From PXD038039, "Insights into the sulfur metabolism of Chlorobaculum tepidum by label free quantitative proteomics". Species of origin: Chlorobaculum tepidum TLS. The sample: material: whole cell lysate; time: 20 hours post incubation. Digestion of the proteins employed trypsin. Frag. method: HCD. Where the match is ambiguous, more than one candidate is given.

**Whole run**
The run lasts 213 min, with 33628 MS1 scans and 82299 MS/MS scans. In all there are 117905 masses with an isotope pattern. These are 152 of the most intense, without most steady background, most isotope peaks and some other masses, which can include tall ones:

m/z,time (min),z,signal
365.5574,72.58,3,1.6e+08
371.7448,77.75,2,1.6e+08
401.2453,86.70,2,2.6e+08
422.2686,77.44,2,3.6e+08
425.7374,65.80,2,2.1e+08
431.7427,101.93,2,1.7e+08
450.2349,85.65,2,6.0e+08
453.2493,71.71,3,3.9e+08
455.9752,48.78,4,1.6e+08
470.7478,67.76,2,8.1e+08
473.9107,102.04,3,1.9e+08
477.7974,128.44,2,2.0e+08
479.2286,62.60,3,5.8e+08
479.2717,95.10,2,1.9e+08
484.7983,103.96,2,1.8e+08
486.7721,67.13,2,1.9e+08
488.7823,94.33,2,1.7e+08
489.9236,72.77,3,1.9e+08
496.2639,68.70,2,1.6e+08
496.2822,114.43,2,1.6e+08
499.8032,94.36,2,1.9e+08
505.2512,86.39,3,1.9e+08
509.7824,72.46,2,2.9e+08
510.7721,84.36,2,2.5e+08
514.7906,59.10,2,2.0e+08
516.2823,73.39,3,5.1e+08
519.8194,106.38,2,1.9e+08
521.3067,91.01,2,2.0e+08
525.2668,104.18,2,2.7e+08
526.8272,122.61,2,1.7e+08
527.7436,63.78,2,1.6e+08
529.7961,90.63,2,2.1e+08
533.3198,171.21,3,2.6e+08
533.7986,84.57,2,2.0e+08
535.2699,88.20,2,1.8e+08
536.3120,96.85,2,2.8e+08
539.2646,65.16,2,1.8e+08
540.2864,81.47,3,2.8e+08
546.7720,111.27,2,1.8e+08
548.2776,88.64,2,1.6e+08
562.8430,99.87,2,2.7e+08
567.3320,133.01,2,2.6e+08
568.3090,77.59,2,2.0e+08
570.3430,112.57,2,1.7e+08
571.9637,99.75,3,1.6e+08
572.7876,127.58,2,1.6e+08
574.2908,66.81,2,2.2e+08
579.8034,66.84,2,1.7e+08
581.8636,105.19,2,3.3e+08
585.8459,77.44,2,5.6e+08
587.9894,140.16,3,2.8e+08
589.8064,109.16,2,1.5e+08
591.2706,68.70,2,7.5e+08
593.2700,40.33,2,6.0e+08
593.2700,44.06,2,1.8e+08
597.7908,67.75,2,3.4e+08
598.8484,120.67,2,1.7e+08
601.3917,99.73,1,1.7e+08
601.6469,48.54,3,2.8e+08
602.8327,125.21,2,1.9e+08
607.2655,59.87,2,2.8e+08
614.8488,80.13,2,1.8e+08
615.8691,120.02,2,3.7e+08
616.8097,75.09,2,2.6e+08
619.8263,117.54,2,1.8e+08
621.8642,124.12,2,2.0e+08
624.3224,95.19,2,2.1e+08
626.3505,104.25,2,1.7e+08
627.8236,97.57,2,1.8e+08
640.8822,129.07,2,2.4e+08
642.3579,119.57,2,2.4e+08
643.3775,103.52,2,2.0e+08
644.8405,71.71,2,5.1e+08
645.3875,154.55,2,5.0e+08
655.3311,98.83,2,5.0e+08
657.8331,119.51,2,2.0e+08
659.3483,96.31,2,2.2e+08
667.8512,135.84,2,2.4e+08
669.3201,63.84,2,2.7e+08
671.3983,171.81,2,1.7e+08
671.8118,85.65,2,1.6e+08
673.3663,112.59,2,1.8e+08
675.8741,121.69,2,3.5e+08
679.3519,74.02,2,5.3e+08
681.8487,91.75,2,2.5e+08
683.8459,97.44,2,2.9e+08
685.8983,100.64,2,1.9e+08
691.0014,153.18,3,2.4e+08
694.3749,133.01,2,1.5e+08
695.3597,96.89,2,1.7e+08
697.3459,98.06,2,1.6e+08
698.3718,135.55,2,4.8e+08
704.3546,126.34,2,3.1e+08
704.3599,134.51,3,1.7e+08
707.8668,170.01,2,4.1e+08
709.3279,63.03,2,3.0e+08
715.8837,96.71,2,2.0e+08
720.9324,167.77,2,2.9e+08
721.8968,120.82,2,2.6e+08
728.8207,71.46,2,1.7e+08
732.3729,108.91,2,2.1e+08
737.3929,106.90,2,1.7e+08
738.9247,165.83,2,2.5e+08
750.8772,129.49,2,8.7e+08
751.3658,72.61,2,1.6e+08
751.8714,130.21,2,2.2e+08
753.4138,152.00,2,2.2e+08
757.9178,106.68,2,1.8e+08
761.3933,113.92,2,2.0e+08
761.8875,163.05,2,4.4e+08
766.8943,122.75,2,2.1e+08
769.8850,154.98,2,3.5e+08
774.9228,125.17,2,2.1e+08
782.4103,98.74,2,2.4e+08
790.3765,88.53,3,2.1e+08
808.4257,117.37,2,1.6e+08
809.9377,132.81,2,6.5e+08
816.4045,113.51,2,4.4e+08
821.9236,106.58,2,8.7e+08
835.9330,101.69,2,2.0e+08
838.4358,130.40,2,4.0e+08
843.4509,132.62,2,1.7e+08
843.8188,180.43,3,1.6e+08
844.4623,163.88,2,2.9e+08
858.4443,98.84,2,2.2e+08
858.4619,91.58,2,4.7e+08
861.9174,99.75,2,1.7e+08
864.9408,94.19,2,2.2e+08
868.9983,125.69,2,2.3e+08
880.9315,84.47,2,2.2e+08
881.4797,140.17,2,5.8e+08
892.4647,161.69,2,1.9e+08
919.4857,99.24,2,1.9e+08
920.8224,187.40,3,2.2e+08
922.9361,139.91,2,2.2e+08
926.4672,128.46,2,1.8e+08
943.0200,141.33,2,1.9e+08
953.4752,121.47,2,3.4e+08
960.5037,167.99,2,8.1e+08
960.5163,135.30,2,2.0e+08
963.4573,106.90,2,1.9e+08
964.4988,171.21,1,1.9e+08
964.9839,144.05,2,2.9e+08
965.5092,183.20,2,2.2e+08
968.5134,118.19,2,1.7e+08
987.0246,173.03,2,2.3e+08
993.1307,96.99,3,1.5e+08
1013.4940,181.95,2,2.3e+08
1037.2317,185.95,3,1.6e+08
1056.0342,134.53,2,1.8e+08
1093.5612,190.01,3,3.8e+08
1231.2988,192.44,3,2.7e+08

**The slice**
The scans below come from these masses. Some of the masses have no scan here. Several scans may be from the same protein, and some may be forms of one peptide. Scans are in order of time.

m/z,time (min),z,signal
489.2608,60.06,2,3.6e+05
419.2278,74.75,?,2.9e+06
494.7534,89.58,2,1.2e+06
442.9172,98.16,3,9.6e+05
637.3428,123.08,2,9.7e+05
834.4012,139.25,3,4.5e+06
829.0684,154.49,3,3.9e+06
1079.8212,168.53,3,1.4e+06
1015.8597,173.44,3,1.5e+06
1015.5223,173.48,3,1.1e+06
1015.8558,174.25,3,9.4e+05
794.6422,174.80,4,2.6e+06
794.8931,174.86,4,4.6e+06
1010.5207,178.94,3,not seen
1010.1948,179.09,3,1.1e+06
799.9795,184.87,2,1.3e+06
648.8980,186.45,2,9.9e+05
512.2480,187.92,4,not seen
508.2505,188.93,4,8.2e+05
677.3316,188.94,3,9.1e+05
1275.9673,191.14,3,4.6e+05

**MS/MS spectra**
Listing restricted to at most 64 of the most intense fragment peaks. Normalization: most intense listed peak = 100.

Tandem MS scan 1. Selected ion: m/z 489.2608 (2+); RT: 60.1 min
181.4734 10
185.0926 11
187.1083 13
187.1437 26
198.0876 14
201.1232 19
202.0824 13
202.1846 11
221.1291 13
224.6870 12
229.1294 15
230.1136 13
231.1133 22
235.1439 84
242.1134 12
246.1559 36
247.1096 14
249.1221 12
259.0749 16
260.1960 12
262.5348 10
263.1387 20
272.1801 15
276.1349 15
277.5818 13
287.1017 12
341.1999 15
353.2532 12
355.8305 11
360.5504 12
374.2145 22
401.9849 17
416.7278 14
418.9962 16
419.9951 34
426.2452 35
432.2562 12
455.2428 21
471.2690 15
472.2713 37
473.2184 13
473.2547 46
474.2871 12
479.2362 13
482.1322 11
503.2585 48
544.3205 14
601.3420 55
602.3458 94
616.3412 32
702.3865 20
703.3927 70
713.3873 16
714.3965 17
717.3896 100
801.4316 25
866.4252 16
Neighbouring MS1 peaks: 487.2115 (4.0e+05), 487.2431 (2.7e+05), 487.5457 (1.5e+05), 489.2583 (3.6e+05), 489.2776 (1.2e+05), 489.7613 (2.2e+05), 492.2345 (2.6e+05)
Possible sequences:
* GAFTGAVQAR (0.90)
Assigned peaks:
246.1559 → y2
374.2145 → y3
544.3205 → y5
601.3420 → y6
702.3865 → y7
276.1349 → b3
229.1294 → y2-NH3

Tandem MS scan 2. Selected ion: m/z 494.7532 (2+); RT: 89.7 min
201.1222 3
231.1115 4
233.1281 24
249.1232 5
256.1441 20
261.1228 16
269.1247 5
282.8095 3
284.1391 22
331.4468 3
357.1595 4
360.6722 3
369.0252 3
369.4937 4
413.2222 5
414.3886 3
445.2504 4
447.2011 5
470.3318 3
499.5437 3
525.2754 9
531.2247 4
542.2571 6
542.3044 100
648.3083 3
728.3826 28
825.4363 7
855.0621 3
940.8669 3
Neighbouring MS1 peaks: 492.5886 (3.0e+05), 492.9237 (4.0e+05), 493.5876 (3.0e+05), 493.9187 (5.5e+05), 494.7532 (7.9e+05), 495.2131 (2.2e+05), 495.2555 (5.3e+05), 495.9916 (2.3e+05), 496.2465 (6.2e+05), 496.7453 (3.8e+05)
Possible sequences:
* YPWPGNVR (0.99)
Assigned peaks:
445.2504 → y4
542.3044 → y5
728.3826 → y6
825.4363 → y7
413.2222 → y7++
261.1228 → b2
447.2011 → b3
525.2754 → y5-NH3
233.1281 → a2
256.1441 → internal PW-CO
269.1247 → internal PGN
284.1391 → internal PW

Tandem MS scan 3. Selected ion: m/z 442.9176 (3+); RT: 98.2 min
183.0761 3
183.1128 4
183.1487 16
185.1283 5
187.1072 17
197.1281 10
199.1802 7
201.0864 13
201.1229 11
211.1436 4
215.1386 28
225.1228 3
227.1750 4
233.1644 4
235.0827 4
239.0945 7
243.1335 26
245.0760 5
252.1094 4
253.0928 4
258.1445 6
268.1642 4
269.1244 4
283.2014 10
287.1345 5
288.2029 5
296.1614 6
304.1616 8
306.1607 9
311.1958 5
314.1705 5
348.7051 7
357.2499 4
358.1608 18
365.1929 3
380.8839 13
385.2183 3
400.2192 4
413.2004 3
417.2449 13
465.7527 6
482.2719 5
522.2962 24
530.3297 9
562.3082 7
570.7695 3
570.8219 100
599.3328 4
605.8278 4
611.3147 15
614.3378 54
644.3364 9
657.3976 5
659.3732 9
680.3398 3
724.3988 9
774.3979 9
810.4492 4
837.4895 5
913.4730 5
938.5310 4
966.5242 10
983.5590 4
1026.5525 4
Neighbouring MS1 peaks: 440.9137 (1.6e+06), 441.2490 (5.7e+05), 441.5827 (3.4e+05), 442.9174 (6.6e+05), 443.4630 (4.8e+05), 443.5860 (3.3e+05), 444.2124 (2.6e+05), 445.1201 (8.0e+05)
Possible sequences:
* VSPLRDEILER (0.99)
Assigned peaks:
304.1616 → y2
417.2449 → y3
530.3297 → y4
659.3732 → y5
774.3979 → y6
465.7527 → y7++
522.2962 → y8++
570.8219 → y9++
380.8839 → y9+++
614.3378 → y10++
187.1072 → b2
287.1345 → y2-NH3
400.2192 → y3-NH3
913.4730 → y7-NH3
1026.5525 → y8-NH3
562.3082 → y9-NH3++
605.8278 → y10-NH3++
183.1487 → internal PL-CO
199.1802 → internal IL-CO
211.1436 → internal PL
215.1386 → internal EI-CO
225.1228 → internal EI-H2O
227.1750 → internal IL
243.1335 → internal EI
245.0760 → internal DE
358.1608 → internal DEI
385.2183 → internal LRD
482.2719 → internal PLRD
611.3147 → internal PLRDE
724.3988 → internal PLRDEI

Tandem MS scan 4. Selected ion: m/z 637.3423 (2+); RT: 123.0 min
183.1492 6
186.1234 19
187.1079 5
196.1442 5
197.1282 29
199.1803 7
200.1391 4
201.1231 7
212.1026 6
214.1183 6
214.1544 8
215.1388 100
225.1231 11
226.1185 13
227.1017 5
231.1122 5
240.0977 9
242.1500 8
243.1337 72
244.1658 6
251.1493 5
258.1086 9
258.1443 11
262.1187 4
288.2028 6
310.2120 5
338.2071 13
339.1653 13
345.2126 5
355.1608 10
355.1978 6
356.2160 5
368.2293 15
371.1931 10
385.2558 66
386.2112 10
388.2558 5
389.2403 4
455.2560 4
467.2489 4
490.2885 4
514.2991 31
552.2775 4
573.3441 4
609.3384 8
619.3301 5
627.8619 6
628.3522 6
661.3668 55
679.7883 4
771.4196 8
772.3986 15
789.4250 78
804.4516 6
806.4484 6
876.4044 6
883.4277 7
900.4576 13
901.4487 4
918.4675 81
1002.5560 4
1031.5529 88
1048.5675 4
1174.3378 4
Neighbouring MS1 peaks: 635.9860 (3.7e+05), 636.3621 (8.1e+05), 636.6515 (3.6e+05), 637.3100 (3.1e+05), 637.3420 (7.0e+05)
Possible sequences:
* EILEQFEPIR (0.99)
Assigned peaks:
288.2028 → y2
385.2558 → y3
514.2991 → y4
661.3668 → y5
789.4250 → y6
918.4675 → y7
1031.5529 → y8
243.1337 → b2
356.2160 → b3
368.2293 → y3-NH3
771.4196 → y6-H2O
772.3986 → y6-NH3
386.2112 → y6-H2O++
900.4576 → y7-H2O
901.4487 → y7-NH3
225.1231 → b2-H2O
338.2071 → b3-H2O
467.2489 → b4-H2O
215.1388 → a2
227.1017 → internal EP
240.0977 → internal EQ-H2O
258.1086 → internal EQ
371.1931 → internal LEQ

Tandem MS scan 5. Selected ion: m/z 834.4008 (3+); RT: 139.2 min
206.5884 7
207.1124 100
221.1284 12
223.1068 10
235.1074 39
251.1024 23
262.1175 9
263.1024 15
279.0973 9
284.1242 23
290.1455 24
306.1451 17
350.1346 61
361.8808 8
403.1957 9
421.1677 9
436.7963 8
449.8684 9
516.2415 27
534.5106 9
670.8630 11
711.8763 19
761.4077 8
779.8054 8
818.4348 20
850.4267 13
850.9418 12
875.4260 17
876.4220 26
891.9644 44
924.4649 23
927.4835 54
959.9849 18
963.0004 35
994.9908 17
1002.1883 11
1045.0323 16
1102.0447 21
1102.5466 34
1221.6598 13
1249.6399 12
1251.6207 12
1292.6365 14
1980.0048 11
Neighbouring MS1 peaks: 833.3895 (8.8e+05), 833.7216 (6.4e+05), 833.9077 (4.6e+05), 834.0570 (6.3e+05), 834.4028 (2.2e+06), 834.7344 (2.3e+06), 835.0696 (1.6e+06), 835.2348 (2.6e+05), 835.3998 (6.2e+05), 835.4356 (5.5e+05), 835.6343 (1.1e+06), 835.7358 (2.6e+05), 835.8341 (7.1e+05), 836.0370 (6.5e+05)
Possible sequences:
* SFDYAAFNVLM(ox)QNQAIRPEDR (0.90)
Assigned peaks:
290.1455 → y2
516.2415 → y4
850.4267 → y14++
994.9908 → y17++
235.1074 → b2
350.1346 → b3
818.4348 → y14-CH4SO++
963.0004 → y17-CH4SO++
207.1124 → a2
306.1451 → internal YAA

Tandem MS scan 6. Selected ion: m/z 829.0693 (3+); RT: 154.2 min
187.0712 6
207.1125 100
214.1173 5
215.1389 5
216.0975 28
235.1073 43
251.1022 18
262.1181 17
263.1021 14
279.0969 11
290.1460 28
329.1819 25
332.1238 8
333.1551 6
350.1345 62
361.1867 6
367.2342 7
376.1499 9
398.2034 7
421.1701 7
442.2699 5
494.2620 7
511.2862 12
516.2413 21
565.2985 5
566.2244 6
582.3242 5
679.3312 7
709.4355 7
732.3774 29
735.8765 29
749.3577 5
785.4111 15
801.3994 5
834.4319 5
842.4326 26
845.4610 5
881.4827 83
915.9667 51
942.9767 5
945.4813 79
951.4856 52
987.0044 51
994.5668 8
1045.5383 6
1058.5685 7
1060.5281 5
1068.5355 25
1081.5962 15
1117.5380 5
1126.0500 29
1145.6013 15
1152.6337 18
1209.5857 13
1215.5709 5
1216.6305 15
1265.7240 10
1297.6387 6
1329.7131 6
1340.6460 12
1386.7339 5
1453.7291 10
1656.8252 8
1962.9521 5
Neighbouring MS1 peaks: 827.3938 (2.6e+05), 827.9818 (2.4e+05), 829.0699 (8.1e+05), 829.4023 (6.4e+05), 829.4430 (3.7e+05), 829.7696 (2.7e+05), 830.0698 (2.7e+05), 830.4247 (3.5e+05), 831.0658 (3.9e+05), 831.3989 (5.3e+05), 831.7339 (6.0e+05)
Compared with scan 5, the neutral mass is about 15.99 Da lighter. Recurring here: scan 5's b2, b3, y2 and y4. Moved by the same mass, divided by the ion's charge: that scan's y14++ to 842.4326, y17++ to 987.0044.
Possible sequences:
* SFDYAAFNVLMQNQAIRPEDR (0.99)
Assigned peaks:
290.1460 → y2
516.2413 → y4
679.3312 → y11++
735.8765 → y12++
842.4326 → y14++
915.9667 → y15++
951.4856 → y16++
987.0044 → y17++
1068.5355 → y18++
1126.0500 → y19++
235.1073 → b2
350.1345 → b3
1209.5857 → y10-NH3
1340.6460 → y11-NH3
1453.7291 → y12-NH3
942.9767 → y16-NH3++
1117.5380 → y19-NH3++
332.1238 → b3-H2O
566.2244 → b5-H2O
207.1125 → a2
214.1173 → internal NV
251.1022 → internal DY-CO
262.1181 → internal FN
263.1021 → internal FD
279.0969 → internal DY
333.1551 → internal AFN
361.1867 → internal FNV
421.1701 → internal DYAA
Probably co-isolated: TNILASIPVGEAM(ox)LGR [z=2] - b2 216.0975, b3 329.1819, y7 749.3577, y9 945.4813, y10 1058.5685, y11 1145.6013, y12 1216.6305, y13 1329.7131

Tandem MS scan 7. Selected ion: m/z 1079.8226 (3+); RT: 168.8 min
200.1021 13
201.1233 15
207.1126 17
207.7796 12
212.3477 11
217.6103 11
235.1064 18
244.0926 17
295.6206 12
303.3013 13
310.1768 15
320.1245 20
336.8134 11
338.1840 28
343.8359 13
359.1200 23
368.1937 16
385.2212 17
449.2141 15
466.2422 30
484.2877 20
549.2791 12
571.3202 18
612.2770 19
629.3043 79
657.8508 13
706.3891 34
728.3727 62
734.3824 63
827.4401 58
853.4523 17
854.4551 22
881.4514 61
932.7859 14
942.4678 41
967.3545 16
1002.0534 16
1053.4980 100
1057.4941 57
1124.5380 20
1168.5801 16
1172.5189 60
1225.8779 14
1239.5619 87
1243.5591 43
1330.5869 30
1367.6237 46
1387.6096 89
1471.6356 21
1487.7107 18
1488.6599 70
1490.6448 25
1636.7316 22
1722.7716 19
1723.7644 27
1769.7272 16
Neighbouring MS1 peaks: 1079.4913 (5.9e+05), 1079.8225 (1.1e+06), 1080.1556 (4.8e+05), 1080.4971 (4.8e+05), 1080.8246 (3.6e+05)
Possible sequences: no reliable match
Seems to contain ions of: LRDVSYFGDADQFSFTGSADDDVVYQYR [z=3] - y2 338.1840, b3 385.2212, y3 466.2422, b4 484.2877, b5 571.3202, y4 629.3043, y5 728.3727, b6 734.3824, y6 827.4401, b7 881.4514, y7 942.4678, b9 1053.4980, y8 1057.4941, b10 1124.5380, y9 1172.5189, b11 1239.5619, y10 1243.5591, y11 1330.5869, b12 1367.6237, y12 1387.6096, y13 1488.6599, y15 1722.7716

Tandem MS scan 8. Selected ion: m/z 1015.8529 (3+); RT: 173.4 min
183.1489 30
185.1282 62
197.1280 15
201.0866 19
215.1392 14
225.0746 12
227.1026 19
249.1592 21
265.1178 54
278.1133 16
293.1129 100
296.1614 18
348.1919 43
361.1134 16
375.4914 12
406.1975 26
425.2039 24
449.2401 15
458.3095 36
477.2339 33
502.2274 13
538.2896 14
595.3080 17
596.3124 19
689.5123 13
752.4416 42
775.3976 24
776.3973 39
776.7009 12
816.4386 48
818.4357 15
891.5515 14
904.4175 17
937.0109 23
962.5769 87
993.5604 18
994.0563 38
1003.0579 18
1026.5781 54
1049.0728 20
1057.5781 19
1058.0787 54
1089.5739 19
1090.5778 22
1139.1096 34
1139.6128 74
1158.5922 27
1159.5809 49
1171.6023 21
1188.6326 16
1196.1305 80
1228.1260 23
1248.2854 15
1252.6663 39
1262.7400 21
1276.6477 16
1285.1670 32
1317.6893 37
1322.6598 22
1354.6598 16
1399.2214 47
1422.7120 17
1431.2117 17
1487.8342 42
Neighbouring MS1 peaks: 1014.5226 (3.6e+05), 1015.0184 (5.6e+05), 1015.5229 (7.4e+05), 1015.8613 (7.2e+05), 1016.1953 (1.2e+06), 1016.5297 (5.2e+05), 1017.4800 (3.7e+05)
Possible sequences:
* AIYELNYELNN(deam)RPEWLPIPM(ox)NGILR (0.35)
* AIYELN(deam)YELNNRPEWLPIPM(ox)NGILR (0.25)
* AIYELNYELN(deam)NRPEWLPIPM(ox)NGILR (0.10)
Assigned peaks, taking the likeliest candidate:
458.3095 → y4
816.4386 → y7
1026.5781 → y9
1171.6023 → y19++
1285.1670 → y21++
1431.2117 → y23++
185.1282 → b2
348.1919 → b3
477.2339 → b4
752.4416 → y7-CH4SO
962.5769 → y9-CH4SO
1487.8342 → y13-CH4SO
1276.6477 → y21-NH3++
1399.2214 → y23-CH4SO++
1422.7120 → y23-NH3++
449.2401 → a4
406.1975 → internal IYE

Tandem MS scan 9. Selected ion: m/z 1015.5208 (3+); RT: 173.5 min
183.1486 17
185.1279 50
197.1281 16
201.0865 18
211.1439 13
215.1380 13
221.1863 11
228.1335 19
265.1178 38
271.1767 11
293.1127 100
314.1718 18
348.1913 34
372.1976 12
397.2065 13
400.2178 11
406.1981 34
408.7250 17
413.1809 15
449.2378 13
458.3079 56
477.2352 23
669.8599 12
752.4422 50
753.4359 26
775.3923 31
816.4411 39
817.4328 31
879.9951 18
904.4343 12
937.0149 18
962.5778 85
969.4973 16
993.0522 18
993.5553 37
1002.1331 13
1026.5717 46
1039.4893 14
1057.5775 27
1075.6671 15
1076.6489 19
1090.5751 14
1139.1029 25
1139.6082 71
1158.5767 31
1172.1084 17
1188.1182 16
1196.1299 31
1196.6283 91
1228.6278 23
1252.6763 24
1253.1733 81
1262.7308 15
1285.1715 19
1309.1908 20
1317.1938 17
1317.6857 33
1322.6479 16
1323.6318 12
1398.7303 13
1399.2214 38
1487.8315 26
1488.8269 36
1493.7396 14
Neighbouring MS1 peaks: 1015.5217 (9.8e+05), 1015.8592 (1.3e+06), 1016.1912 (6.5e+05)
Possible sequences:
* AIYELNYELNNRPEWLPIPM(ox)NGILR (0.90)
Assigned peaks:
458.3079 → y4
816.4411 → y7
408.7250 → y7++
1026.5717 → y9
185.1279 → b2
348.1913 → b3
477.2352 → b4
1493.7396 → b12
1322.6479 → b22++
271.1767 → y2-NH3
752.4422 → y7-CH4SO
962.5778 → y9-CH4SO
1075.6671 → y10-CH4SO
1487.8315 → y13-CH4SO
449.2378 → a4
1488.8269 → y13-CH4SO M+1

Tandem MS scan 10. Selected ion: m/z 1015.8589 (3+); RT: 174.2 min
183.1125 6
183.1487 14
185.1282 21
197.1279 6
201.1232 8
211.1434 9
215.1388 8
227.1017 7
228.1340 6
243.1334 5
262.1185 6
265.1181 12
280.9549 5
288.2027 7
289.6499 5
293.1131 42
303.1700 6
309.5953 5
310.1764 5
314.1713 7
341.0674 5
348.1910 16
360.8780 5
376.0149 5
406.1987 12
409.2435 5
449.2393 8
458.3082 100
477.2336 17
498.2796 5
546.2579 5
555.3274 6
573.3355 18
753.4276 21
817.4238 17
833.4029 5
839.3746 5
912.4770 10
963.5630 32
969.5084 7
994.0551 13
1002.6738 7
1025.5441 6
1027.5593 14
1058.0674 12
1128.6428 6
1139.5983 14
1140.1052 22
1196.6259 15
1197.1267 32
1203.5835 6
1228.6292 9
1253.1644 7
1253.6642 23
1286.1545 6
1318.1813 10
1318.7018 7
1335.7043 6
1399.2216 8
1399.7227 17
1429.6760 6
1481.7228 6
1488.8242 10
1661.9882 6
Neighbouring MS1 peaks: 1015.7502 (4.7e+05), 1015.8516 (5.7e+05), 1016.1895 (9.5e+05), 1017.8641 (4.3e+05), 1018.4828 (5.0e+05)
Relative to scan 9, this peptide measures about 1.01 Da heavier. Shared peaks include scan 9's b2, b3, b4 and y4.
Possible sequences:
* AIYELNYELNNRPEWLPIPM(ox)N(deam)GILR (0.85)
Assigned peaks:
288.2027 → y2
458.3082 → y4
573.3355 → y5
817.4238 → y7
1027.5593 → y9
1025.5441 → y17++
1228.6292 → y20++
185.1282 → b2
348.1910 → b3
477.2336 → b4
753.4276 → y7-CH4SO
963.5630 → y9-CH4SO
1488.8242 → y13-CH4SO
1196.6259 → y20-CH4SO++
449.2393 → a4
406.1987 → internal IYE
498.2796 → internal LNNR
1197.1267 → y20-CH4SO++ M+1

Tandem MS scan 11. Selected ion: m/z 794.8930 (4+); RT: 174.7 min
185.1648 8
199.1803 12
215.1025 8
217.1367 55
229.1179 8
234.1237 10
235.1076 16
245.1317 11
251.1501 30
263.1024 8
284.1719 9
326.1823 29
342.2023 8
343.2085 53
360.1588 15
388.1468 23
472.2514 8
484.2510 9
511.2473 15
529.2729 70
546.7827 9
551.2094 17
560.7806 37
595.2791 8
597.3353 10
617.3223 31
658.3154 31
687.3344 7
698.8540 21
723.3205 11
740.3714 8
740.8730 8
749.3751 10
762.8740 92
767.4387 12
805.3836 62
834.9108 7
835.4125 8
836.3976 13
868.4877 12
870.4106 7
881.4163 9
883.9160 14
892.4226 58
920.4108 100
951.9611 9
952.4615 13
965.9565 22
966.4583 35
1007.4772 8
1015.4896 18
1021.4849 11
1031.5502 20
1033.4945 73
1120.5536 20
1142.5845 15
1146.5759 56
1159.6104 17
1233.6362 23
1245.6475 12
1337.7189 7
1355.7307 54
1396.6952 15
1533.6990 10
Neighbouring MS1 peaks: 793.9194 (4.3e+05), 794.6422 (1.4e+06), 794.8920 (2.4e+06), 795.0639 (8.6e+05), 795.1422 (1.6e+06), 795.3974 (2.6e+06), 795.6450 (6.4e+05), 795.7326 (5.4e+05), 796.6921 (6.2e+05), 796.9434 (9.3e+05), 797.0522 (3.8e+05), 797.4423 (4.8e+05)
Possible sequences:
* IHGDYHLGQVLYTGNDFVILDFEGEPAR as its M+1 isotope (0.99)
Assigned peaks:
343.2085 → y3
472.2514 → y4
529.2729 → y5
658.3154 → y6
805.3836 → y7
920.4108 → y8
1033.4945 → y9
1146.5759 → y10
1245.6475 → y11
251.1501 → b2
723.3205 → b6
836.3976 → b7
1021.4849 → b9
511.2473 → b9++
1120.5536 → b10
560.7806 → b10++
1233.6362 → b11
617.3223 → b11++
1396.6952 → b12
698.8540 → b12++
749.3751 → b13++
834.9108 → b15++
892.4226 → b16++
595.2791 → b16+++
965.9565 → b17++
1015.4896 → b18++
326.1823 → y3-NH3
740.3714 → b13-H2O++
883.9160 → b16-NH3++
229.1179 → internal LD
235.1076 → internal DF-CO
263.1024 → internal DF
342.2023 → internal ILD
388.1468 → internal TGND
740.8730 → b13-H2O++ M+1
835.4125 → b15++ M+1
966.4583 → b17++ M+1

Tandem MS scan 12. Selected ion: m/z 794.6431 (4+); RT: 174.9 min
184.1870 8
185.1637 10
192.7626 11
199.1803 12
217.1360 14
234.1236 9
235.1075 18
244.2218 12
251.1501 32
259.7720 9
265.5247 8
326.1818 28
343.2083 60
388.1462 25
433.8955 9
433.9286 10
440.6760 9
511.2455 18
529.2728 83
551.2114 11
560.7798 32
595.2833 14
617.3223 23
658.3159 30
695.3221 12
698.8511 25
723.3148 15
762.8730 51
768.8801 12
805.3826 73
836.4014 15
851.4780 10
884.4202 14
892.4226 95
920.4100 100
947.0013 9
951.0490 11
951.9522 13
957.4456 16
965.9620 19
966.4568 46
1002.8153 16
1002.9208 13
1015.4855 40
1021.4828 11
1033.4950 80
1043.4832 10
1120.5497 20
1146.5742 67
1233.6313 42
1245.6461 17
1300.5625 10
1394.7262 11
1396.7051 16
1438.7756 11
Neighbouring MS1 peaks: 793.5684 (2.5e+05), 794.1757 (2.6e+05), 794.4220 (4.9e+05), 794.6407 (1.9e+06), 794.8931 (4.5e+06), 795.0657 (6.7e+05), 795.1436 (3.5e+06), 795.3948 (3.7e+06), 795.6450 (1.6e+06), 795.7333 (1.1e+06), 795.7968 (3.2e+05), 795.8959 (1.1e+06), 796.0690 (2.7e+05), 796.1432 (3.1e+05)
Possible sequences:
* IHGDYHLGQVLYTGNDFVILDFEGEPAR (0.99)
Assigned peaks:
343.2083 → y3
529.2728 → y5
658.3159 → y6
805.3826 → y7
920.4100 → y8
1033.4950 → y9
1146.5742 → y10
1245.6461 → y11
251.1501 → b2
723.3148 → b6
836.4014 → b7
1021.4828 → b9
511.2455 → b9++
1120.5497 → b10
560.7798 → b10++
1233.6313 → b11
617.3223 → b11++
1396.7051 → b12
698.8511 → b12++
892.4226 → b16++
595.2833 → b16+++
965.9620 → b17++
1015.4855 → b18++
326.1818 → y3-NH3
768.8801 → b14-H2O++
957.4456 → b17-NH3++
695.3221 → a6
388.1462 → internal TGND

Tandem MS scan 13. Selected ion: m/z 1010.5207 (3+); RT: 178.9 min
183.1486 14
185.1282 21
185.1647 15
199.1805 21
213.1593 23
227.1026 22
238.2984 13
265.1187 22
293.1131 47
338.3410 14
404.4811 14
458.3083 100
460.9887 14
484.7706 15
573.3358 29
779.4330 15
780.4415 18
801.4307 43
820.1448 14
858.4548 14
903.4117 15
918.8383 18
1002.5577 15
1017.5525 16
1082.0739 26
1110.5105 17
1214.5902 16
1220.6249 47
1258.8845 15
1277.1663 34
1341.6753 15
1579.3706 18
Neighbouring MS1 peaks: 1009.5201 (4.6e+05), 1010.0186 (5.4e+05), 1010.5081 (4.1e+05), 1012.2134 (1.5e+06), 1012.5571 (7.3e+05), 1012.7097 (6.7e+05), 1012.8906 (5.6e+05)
Against scan 10, this peptide measures about 16.01 Da lighter. Recurring here: that scan's b2, y4 and y5. Shifted by that mass, divided by the ion's charge: scan 10's y17++ to 1017.5525, y20++ to 1220.6249.
Possible sequences:
* AIYELNYELNNRPEWLPIPMN(deam)GILR (0.90)
Assigned peaks:
458.3083 → y4
573.3358 → y5
801.4307 → y7
1017.5525 → y17++
1082.0739 → y18++
1220.6249 → y20++
1277.1663 → y21++
185.1282 → b2
227.1026 → internal PE
265.1187 → internal YE-CO
293.1131 → internal YE

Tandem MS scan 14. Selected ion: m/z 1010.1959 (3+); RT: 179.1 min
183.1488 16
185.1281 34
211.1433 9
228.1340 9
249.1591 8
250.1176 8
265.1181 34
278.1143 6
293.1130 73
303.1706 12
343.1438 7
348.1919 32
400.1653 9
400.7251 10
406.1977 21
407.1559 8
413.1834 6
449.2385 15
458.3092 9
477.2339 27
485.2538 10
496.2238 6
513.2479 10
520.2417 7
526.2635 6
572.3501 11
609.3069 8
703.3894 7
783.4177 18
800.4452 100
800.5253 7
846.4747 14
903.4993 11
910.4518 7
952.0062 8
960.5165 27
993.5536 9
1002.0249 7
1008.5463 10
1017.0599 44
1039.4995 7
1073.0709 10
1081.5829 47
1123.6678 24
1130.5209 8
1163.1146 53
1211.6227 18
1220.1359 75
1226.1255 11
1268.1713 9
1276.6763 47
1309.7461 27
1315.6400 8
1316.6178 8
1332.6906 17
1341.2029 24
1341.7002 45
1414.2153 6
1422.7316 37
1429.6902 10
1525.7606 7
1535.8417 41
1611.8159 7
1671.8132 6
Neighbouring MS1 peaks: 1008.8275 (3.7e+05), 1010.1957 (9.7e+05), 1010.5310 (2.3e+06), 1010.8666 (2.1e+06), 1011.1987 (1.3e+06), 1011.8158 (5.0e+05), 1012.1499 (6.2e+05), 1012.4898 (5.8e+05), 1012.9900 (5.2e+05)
Against scan 13, this peptide measures about 0.97 Da lighter. Shared peaks include scan 13's b2 and y4. Moved by the same mass, divided by the ion's charge: that scan's y5 to 572.3501, y7 to 800.4452, y17++ to 1017.0599, y18++ to 1081.5829, y20++ to 1220.1359.
Possible sequences:
* AIYELNYELNNRPEWLPIPMNGILR (0.99)
Assigned peaks:
458.3092 → y4
572.3501 → y5
703.3894 → y6
800.4452 → y7
400.7251 → y7++
1123.6678 → y10
1309.7461 → y11
1535.8417 → y13
846.4747 → y14++
903.4993 → y15++
960.5165 → y16++
1017.0599 → y17++
1081.5829 → y18++
1163.1146 → y19++
1220.1359 → y20++
1276.6763 → y21++
1341.2029 → y22++
1422.7316 → y23++
185.1281 → b2
348.1919 → b3
477.2339 → b4
783.4177 → y7-NH3
993.5536 → y9-NH3
952.0062 → y16-NH3++
1008.5463 → y17-NH3++
1073.0709 → y18-NH3++
1211.6227 → y20-NH3++
1268.1713 → y21-NH3++
1332.6906 → y22-NH3++
1414.2153 → y23-NH3++
449.2385 → a4
183.1488 → internal LP-CO
211.1433 → internal LP
228.1340 → internal LN
250.1176 → internal NY-CO
265.1181 → internal YE-CO
278.1143 → internal NY
293.1130 → internal YE
343.1438 → internal PMN
400.1653 → internal PMNG
406.1977 → internal IYE
407.1559 → internal NYE
413.1834 → internal PEW
513.2479 → internal PMNGI
520.2417 → internal YELN
526.2635 → internal PEWL
1341.7002 → y22++ M+1

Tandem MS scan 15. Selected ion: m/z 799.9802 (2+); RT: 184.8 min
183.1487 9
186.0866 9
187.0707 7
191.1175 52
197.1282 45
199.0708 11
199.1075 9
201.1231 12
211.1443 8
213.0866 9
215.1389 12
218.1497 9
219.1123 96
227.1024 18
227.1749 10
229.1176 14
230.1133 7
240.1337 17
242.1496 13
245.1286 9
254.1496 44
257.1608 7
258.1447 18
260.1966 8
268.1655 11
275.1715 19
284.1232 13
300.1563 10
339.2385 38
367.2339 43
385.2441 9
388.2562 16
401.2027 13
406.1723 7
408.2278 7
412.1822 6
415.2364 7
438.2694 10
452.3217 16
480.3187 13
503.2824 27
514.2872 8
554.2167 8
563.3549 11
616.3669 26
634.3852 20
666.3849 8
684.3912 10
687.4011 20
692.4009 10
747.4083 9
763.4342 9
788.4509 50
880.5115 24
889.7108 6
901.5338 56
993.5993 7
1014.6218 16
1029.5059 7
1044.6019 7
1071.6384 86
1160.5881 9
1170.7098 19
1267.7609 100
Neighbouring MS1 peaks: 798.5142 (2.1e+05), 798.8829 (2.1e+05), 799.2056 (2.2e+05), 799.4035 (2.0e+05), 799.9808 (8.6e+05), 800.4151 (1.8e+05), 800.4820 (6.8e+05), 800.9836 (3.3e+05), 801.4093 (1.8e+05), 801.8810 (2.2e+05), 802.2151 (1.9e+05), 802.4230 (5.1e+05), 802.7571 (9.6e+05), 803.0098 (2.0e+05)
Possible sequences:
* FAIPVGLLTALDLQK (0.99)
Assigned peaks:
275.1715 → y2
388.2562 → y3
503.2824 → y4
616.3669 → y5
687.4011 → y6
788.4509 → y7
901.5338 → y8
1014.6218 → y9
1071.6384 → y10
1170.7098 → y11
1267.7609 → y12
634.3852 → y12++
219.1123 → b2
257.1608 → y2-H2O
258.1447 → y2-NH3
191.1175 → a2
183.1487 → internal IP-CO
197.1282 → internal PV
201.1231 → internal LD-CO
211.1443 → internal IP
215.1389 → internal LT
227.1749 → internal LL
229.1176 → internal LD
242.1496 → internal LQ
254.1496 → internal PVG
300.1563 → internal ALD
367.2339 → internal IPVG
385.2441 → internal GLLT
401.2027 → internal TALD
480.3187 → internal PVGLL

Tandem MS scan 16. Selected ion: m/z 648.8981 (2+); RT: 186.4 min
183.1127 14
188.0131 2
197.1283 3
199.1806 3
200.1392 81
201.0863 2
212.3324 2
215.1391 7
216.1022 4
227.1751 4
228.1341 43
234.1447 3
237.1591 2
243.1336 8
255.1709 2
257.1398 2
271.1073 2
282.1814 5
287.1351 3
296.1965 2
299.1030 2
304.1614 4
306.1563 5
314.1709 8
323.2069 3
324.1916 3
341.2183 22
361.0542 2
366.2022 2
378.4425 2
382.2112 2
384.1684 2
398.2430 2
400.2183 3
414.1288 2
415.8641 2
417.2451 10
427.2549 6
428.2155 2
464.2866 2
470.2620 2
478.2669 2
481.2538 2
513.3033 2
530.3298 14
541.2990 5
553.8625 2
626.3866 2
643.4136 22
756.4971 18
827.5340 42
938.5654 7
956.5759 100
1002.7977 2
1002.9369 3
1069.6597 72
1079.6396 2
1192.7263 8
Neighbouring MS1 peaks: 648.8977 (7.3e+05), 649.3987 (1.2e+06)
Possible sequences:
* NLIEALLILER (0.99)
Assigned peaks:
304.1614 → y2
417.2451 → y3
530.3298 → y4
643.4136 → y5
756.4971 → y6
827.5340 → y7
956.5759 → y8
1069.6597 → y9
228.1341 → b2
341.2183 → b3
470.2620 → b4
541.2990 → b5
287.1351 → y2-NH3
400.2183 → y3-NH3
513.3033 → y4-NH3
626.3866 → y5-NH3
938.5654 → y8-H2O
323.2069 → b3-H2O
324.1916 → b3-NH3
200.1392 → a2
199.1806 → internal LI-CO
201.0863 → internal EA
215.1391 → internal IE-CO
227.1751 → internal LI
243.1336 → internal IE
314.1709 → internal IEA
427.2549 → internal LIEA

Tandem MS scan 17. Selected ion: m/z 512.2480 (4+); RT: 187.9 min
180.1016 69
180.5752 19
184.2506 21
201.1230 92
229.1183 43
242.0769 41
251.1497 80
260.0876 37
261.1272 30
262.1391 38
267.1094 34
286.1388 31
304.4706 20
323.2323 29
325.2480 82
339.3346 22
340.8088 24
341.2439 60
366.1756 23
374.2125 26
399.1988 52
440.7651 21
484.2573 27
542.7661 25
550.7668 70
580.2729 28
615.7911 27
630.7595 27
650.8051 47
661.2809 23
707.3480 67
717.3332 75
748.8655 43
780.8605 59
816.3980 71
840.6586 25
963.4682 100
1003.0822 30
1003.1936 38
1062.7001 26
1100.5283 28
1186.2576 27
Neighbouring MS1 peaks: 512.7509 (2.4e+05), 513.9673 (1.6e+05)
Possible sequences:
* GSDILM(ox)LAEHFVHEFER (0.99)
Assigned peaks:
580.2729 → y4
717.3332 → y5
816.3980 → y6
963.4682 → y7
1100.5283 → y8
550.7668 → y8++
650.8051 → y10++
707.3480 → y11++
780.8605 → y12++
260.0876 → b3
615.7911 → b11++
748.8655 → y12-CH4SO++
242.0769 → b3-H2O
366.1756 → internal VHE
374.2125 → internal ILM(ox)

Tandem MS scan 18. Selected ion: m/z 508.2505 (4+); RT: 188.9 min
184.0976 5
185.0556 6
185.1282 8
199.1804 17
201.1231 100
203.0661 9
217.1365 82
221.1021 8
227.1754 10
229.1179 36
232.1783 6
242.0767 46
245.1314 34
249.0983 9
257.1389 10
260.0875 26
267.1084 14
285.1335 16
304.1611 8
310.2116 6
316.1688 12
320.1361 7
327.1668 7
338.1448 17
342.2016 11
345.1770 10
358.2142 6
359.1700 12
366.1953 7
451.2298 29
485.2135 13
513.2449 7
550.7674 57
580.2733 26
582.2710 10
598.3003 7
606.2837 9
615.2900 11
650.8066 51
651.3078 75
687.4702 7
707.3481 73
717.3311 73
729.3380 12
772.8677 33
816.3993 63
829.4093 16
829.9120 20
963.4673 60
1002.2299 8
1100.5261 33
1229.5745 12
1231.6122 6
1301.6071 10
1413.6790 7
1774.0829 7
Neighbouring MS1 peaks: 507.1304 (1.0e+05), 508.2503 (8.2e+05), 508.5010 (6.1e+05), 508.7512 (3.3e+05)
Relative to scan 17, this peptide measures about 15.99 Da lighter. Shared peaks include that scan's y4, y5, y6, y7, y8, y8++, y10++ and y11++. Shifted by that mass, divided by the ion's charge: scan 17's y12++ to 772.8677.
Possible sequences:
* GSDILMLAEHFVHEFER (0.99)
Assigned peaks:
304.1611 → y2
451.2298 → y3
580.2733 → y4
717.3311 → y5
359.1700 → y5++
816.3993 → y6
963.4673 → y7
1100.5261 → y8
550.7674 → y8++
1229.5745 → y9
615.2900 → y9++
650.8066 → y10++
1413.6790 → y11
707.3481 → y11++
772.8677 → y12++
829.4093 → y13++
260.0875 → b3
606.2837 → y9-H2O++
242.0767 → b3-H2O
185.0556 → internal SD-H2O
185.1282 → internal LA
199.1804 → internal IL-CO
201.1231 → internal DI-CO
203.0661 → internal SD
217.1365 → internal LM-CO
227.1754 → internal IL
229.1179 → internal DI
245.1314 → internal LM
249.0983 → internal EH-H2O
257.1389 → internal HF-CO
267.1084 → internal EH
285.1335 → internal HF
316.1688 → internal MLA
320.1361 → internal AEH-H2O
338.1448 → internal AEH
342.2016 → internal DIL
358.2142 → internal ILM
485.2135 → internal AEHF
513.2449 → internal EHFV
651.3078 → y10++ M+1
829.9120 → y13++ M+1

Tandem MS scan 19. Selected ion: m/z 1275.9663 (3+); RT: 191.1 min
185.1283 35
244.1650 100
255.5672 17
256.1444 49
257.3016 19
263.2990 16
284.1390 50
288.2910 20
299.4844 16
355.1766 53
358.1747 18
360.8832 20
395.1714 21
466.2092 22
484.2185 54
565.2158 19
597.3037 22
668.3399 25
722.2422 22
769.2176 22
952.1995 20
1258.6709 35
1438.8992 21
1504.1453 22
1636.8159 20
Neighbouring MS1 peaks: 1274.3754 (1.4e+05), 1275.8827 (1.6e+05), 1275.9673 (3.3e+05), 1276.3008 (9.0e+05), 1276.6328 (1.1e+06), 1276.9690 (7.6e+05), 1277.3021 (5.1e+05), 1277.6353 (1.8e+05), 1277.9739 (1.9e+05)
Possible sequences:
* ALEPWAELWSYYVGQHFIDVYTQQTEGSGLIPK (0.60)
Assigned peaks:
244.1650 → y2
1258.6709 → y12
185.1283 → b2
597.3037 → b5
668.3399 → b6
355.1766 → internal PWA
358.1747 → internal TQQ
484.2185 → internal EPWA

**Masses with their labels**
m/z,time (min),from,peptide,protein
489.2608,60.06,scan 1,GAFTGAVQAR,Sigma-54-dependent transcriptional regulator (Q8KCC5)
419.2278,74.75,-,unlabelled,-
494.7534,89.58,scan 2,YPWPGNVR,Sigma-54-dependent transcriptional regulator (Q8KCC5)
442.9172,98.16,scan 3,VSPLRDEILER,AmmeMemoRadiSam system protein B (Q8KCP4)
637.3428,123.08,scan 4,EILEQFEPIR,treS
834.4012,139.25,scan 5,SFDYAAFNVLM(ox)QNQAIRPEDR,treS
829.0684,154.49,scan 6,SFDYAAFNVLMQNQAIRPEDR,treS
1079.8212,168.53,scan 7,unlabelled,-
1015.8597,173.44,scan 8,AIYELNYELNN(deam)RPEWLPIPM(ox)NGILR (only a guess),"treS, if the peptide is right"
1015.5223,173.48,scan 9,AIYELNYELNNRPEWLPIPM(ox)NGILR,treS
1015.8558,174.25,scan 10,AIYELNYELNNRPEWLPIPM(ox)N(deam)GILR,treS
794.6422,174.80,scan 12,IHGDYHLGQVLYTGNDFVILDFEGEPAR,treS
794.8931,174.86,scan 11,IHGDYHLGQVLYTGNDFVILDFEGEPAR as its M+1 isotope,treS
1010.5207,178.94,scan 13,AIYELNYELNNRPEWLPIPMN(deam)GILR,treS
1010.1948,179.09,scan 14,AIYELNYELNNRPEWLPIPMNGILR,treS
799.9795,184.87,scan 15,FAIPVGLLTALDLQK,AmmeMemoRadiSam system protein B (Q8KCP4)
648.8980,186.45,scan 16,NLIEALLILER,Sigma-54-dependent transcriptional regulator (Q8KCC5)
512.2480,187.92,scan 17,GSDILM(ox)LAEHFVHEFER,Sigma-54-dependent transcriptional regulator (Q8KCC5)
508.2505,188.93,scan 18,GSDILMLAEHFVHEFER,Sigma-54-dependent transcriptional regulator (Q8KCC5)
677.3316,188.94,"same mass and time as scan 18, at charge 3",GSDILMLAEHFVHEFER,Sigma-54-dependent transcriptional regulator (Q8KCC5)
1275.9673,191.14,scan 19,ALEPWAELWSYYVGQHFIDVYTQQTEGSGLIPK (uncertain),"treS, if the peptide is right"

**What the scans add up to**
- Scans 1, 2, 16, 17 and 18: 4 peptides of Sigma-54-dependent transcriptional regulator (CT1497, Q8KCC5). These scans cover residues 82-91, 182-198, 218-225 and 229-239 of its 376 residues.
- Scans 3 and 15: 2 peptides of AmmeMemoRadiSam system protein B (CT1369, Q8KCP4). These scans cover residues 142-152 and 305-319 of its 369 residues.
- Scans 4, 5, 6, 9, 10, 11, 12, 13 and 14: 4 peptides of Maltokinase (treS, Q8KAR7). These scans cover residues 941-950, 961-988, 1009-1029 and 1080-1104 of its 1108 residues. Scans 8 and 19 may belong here too.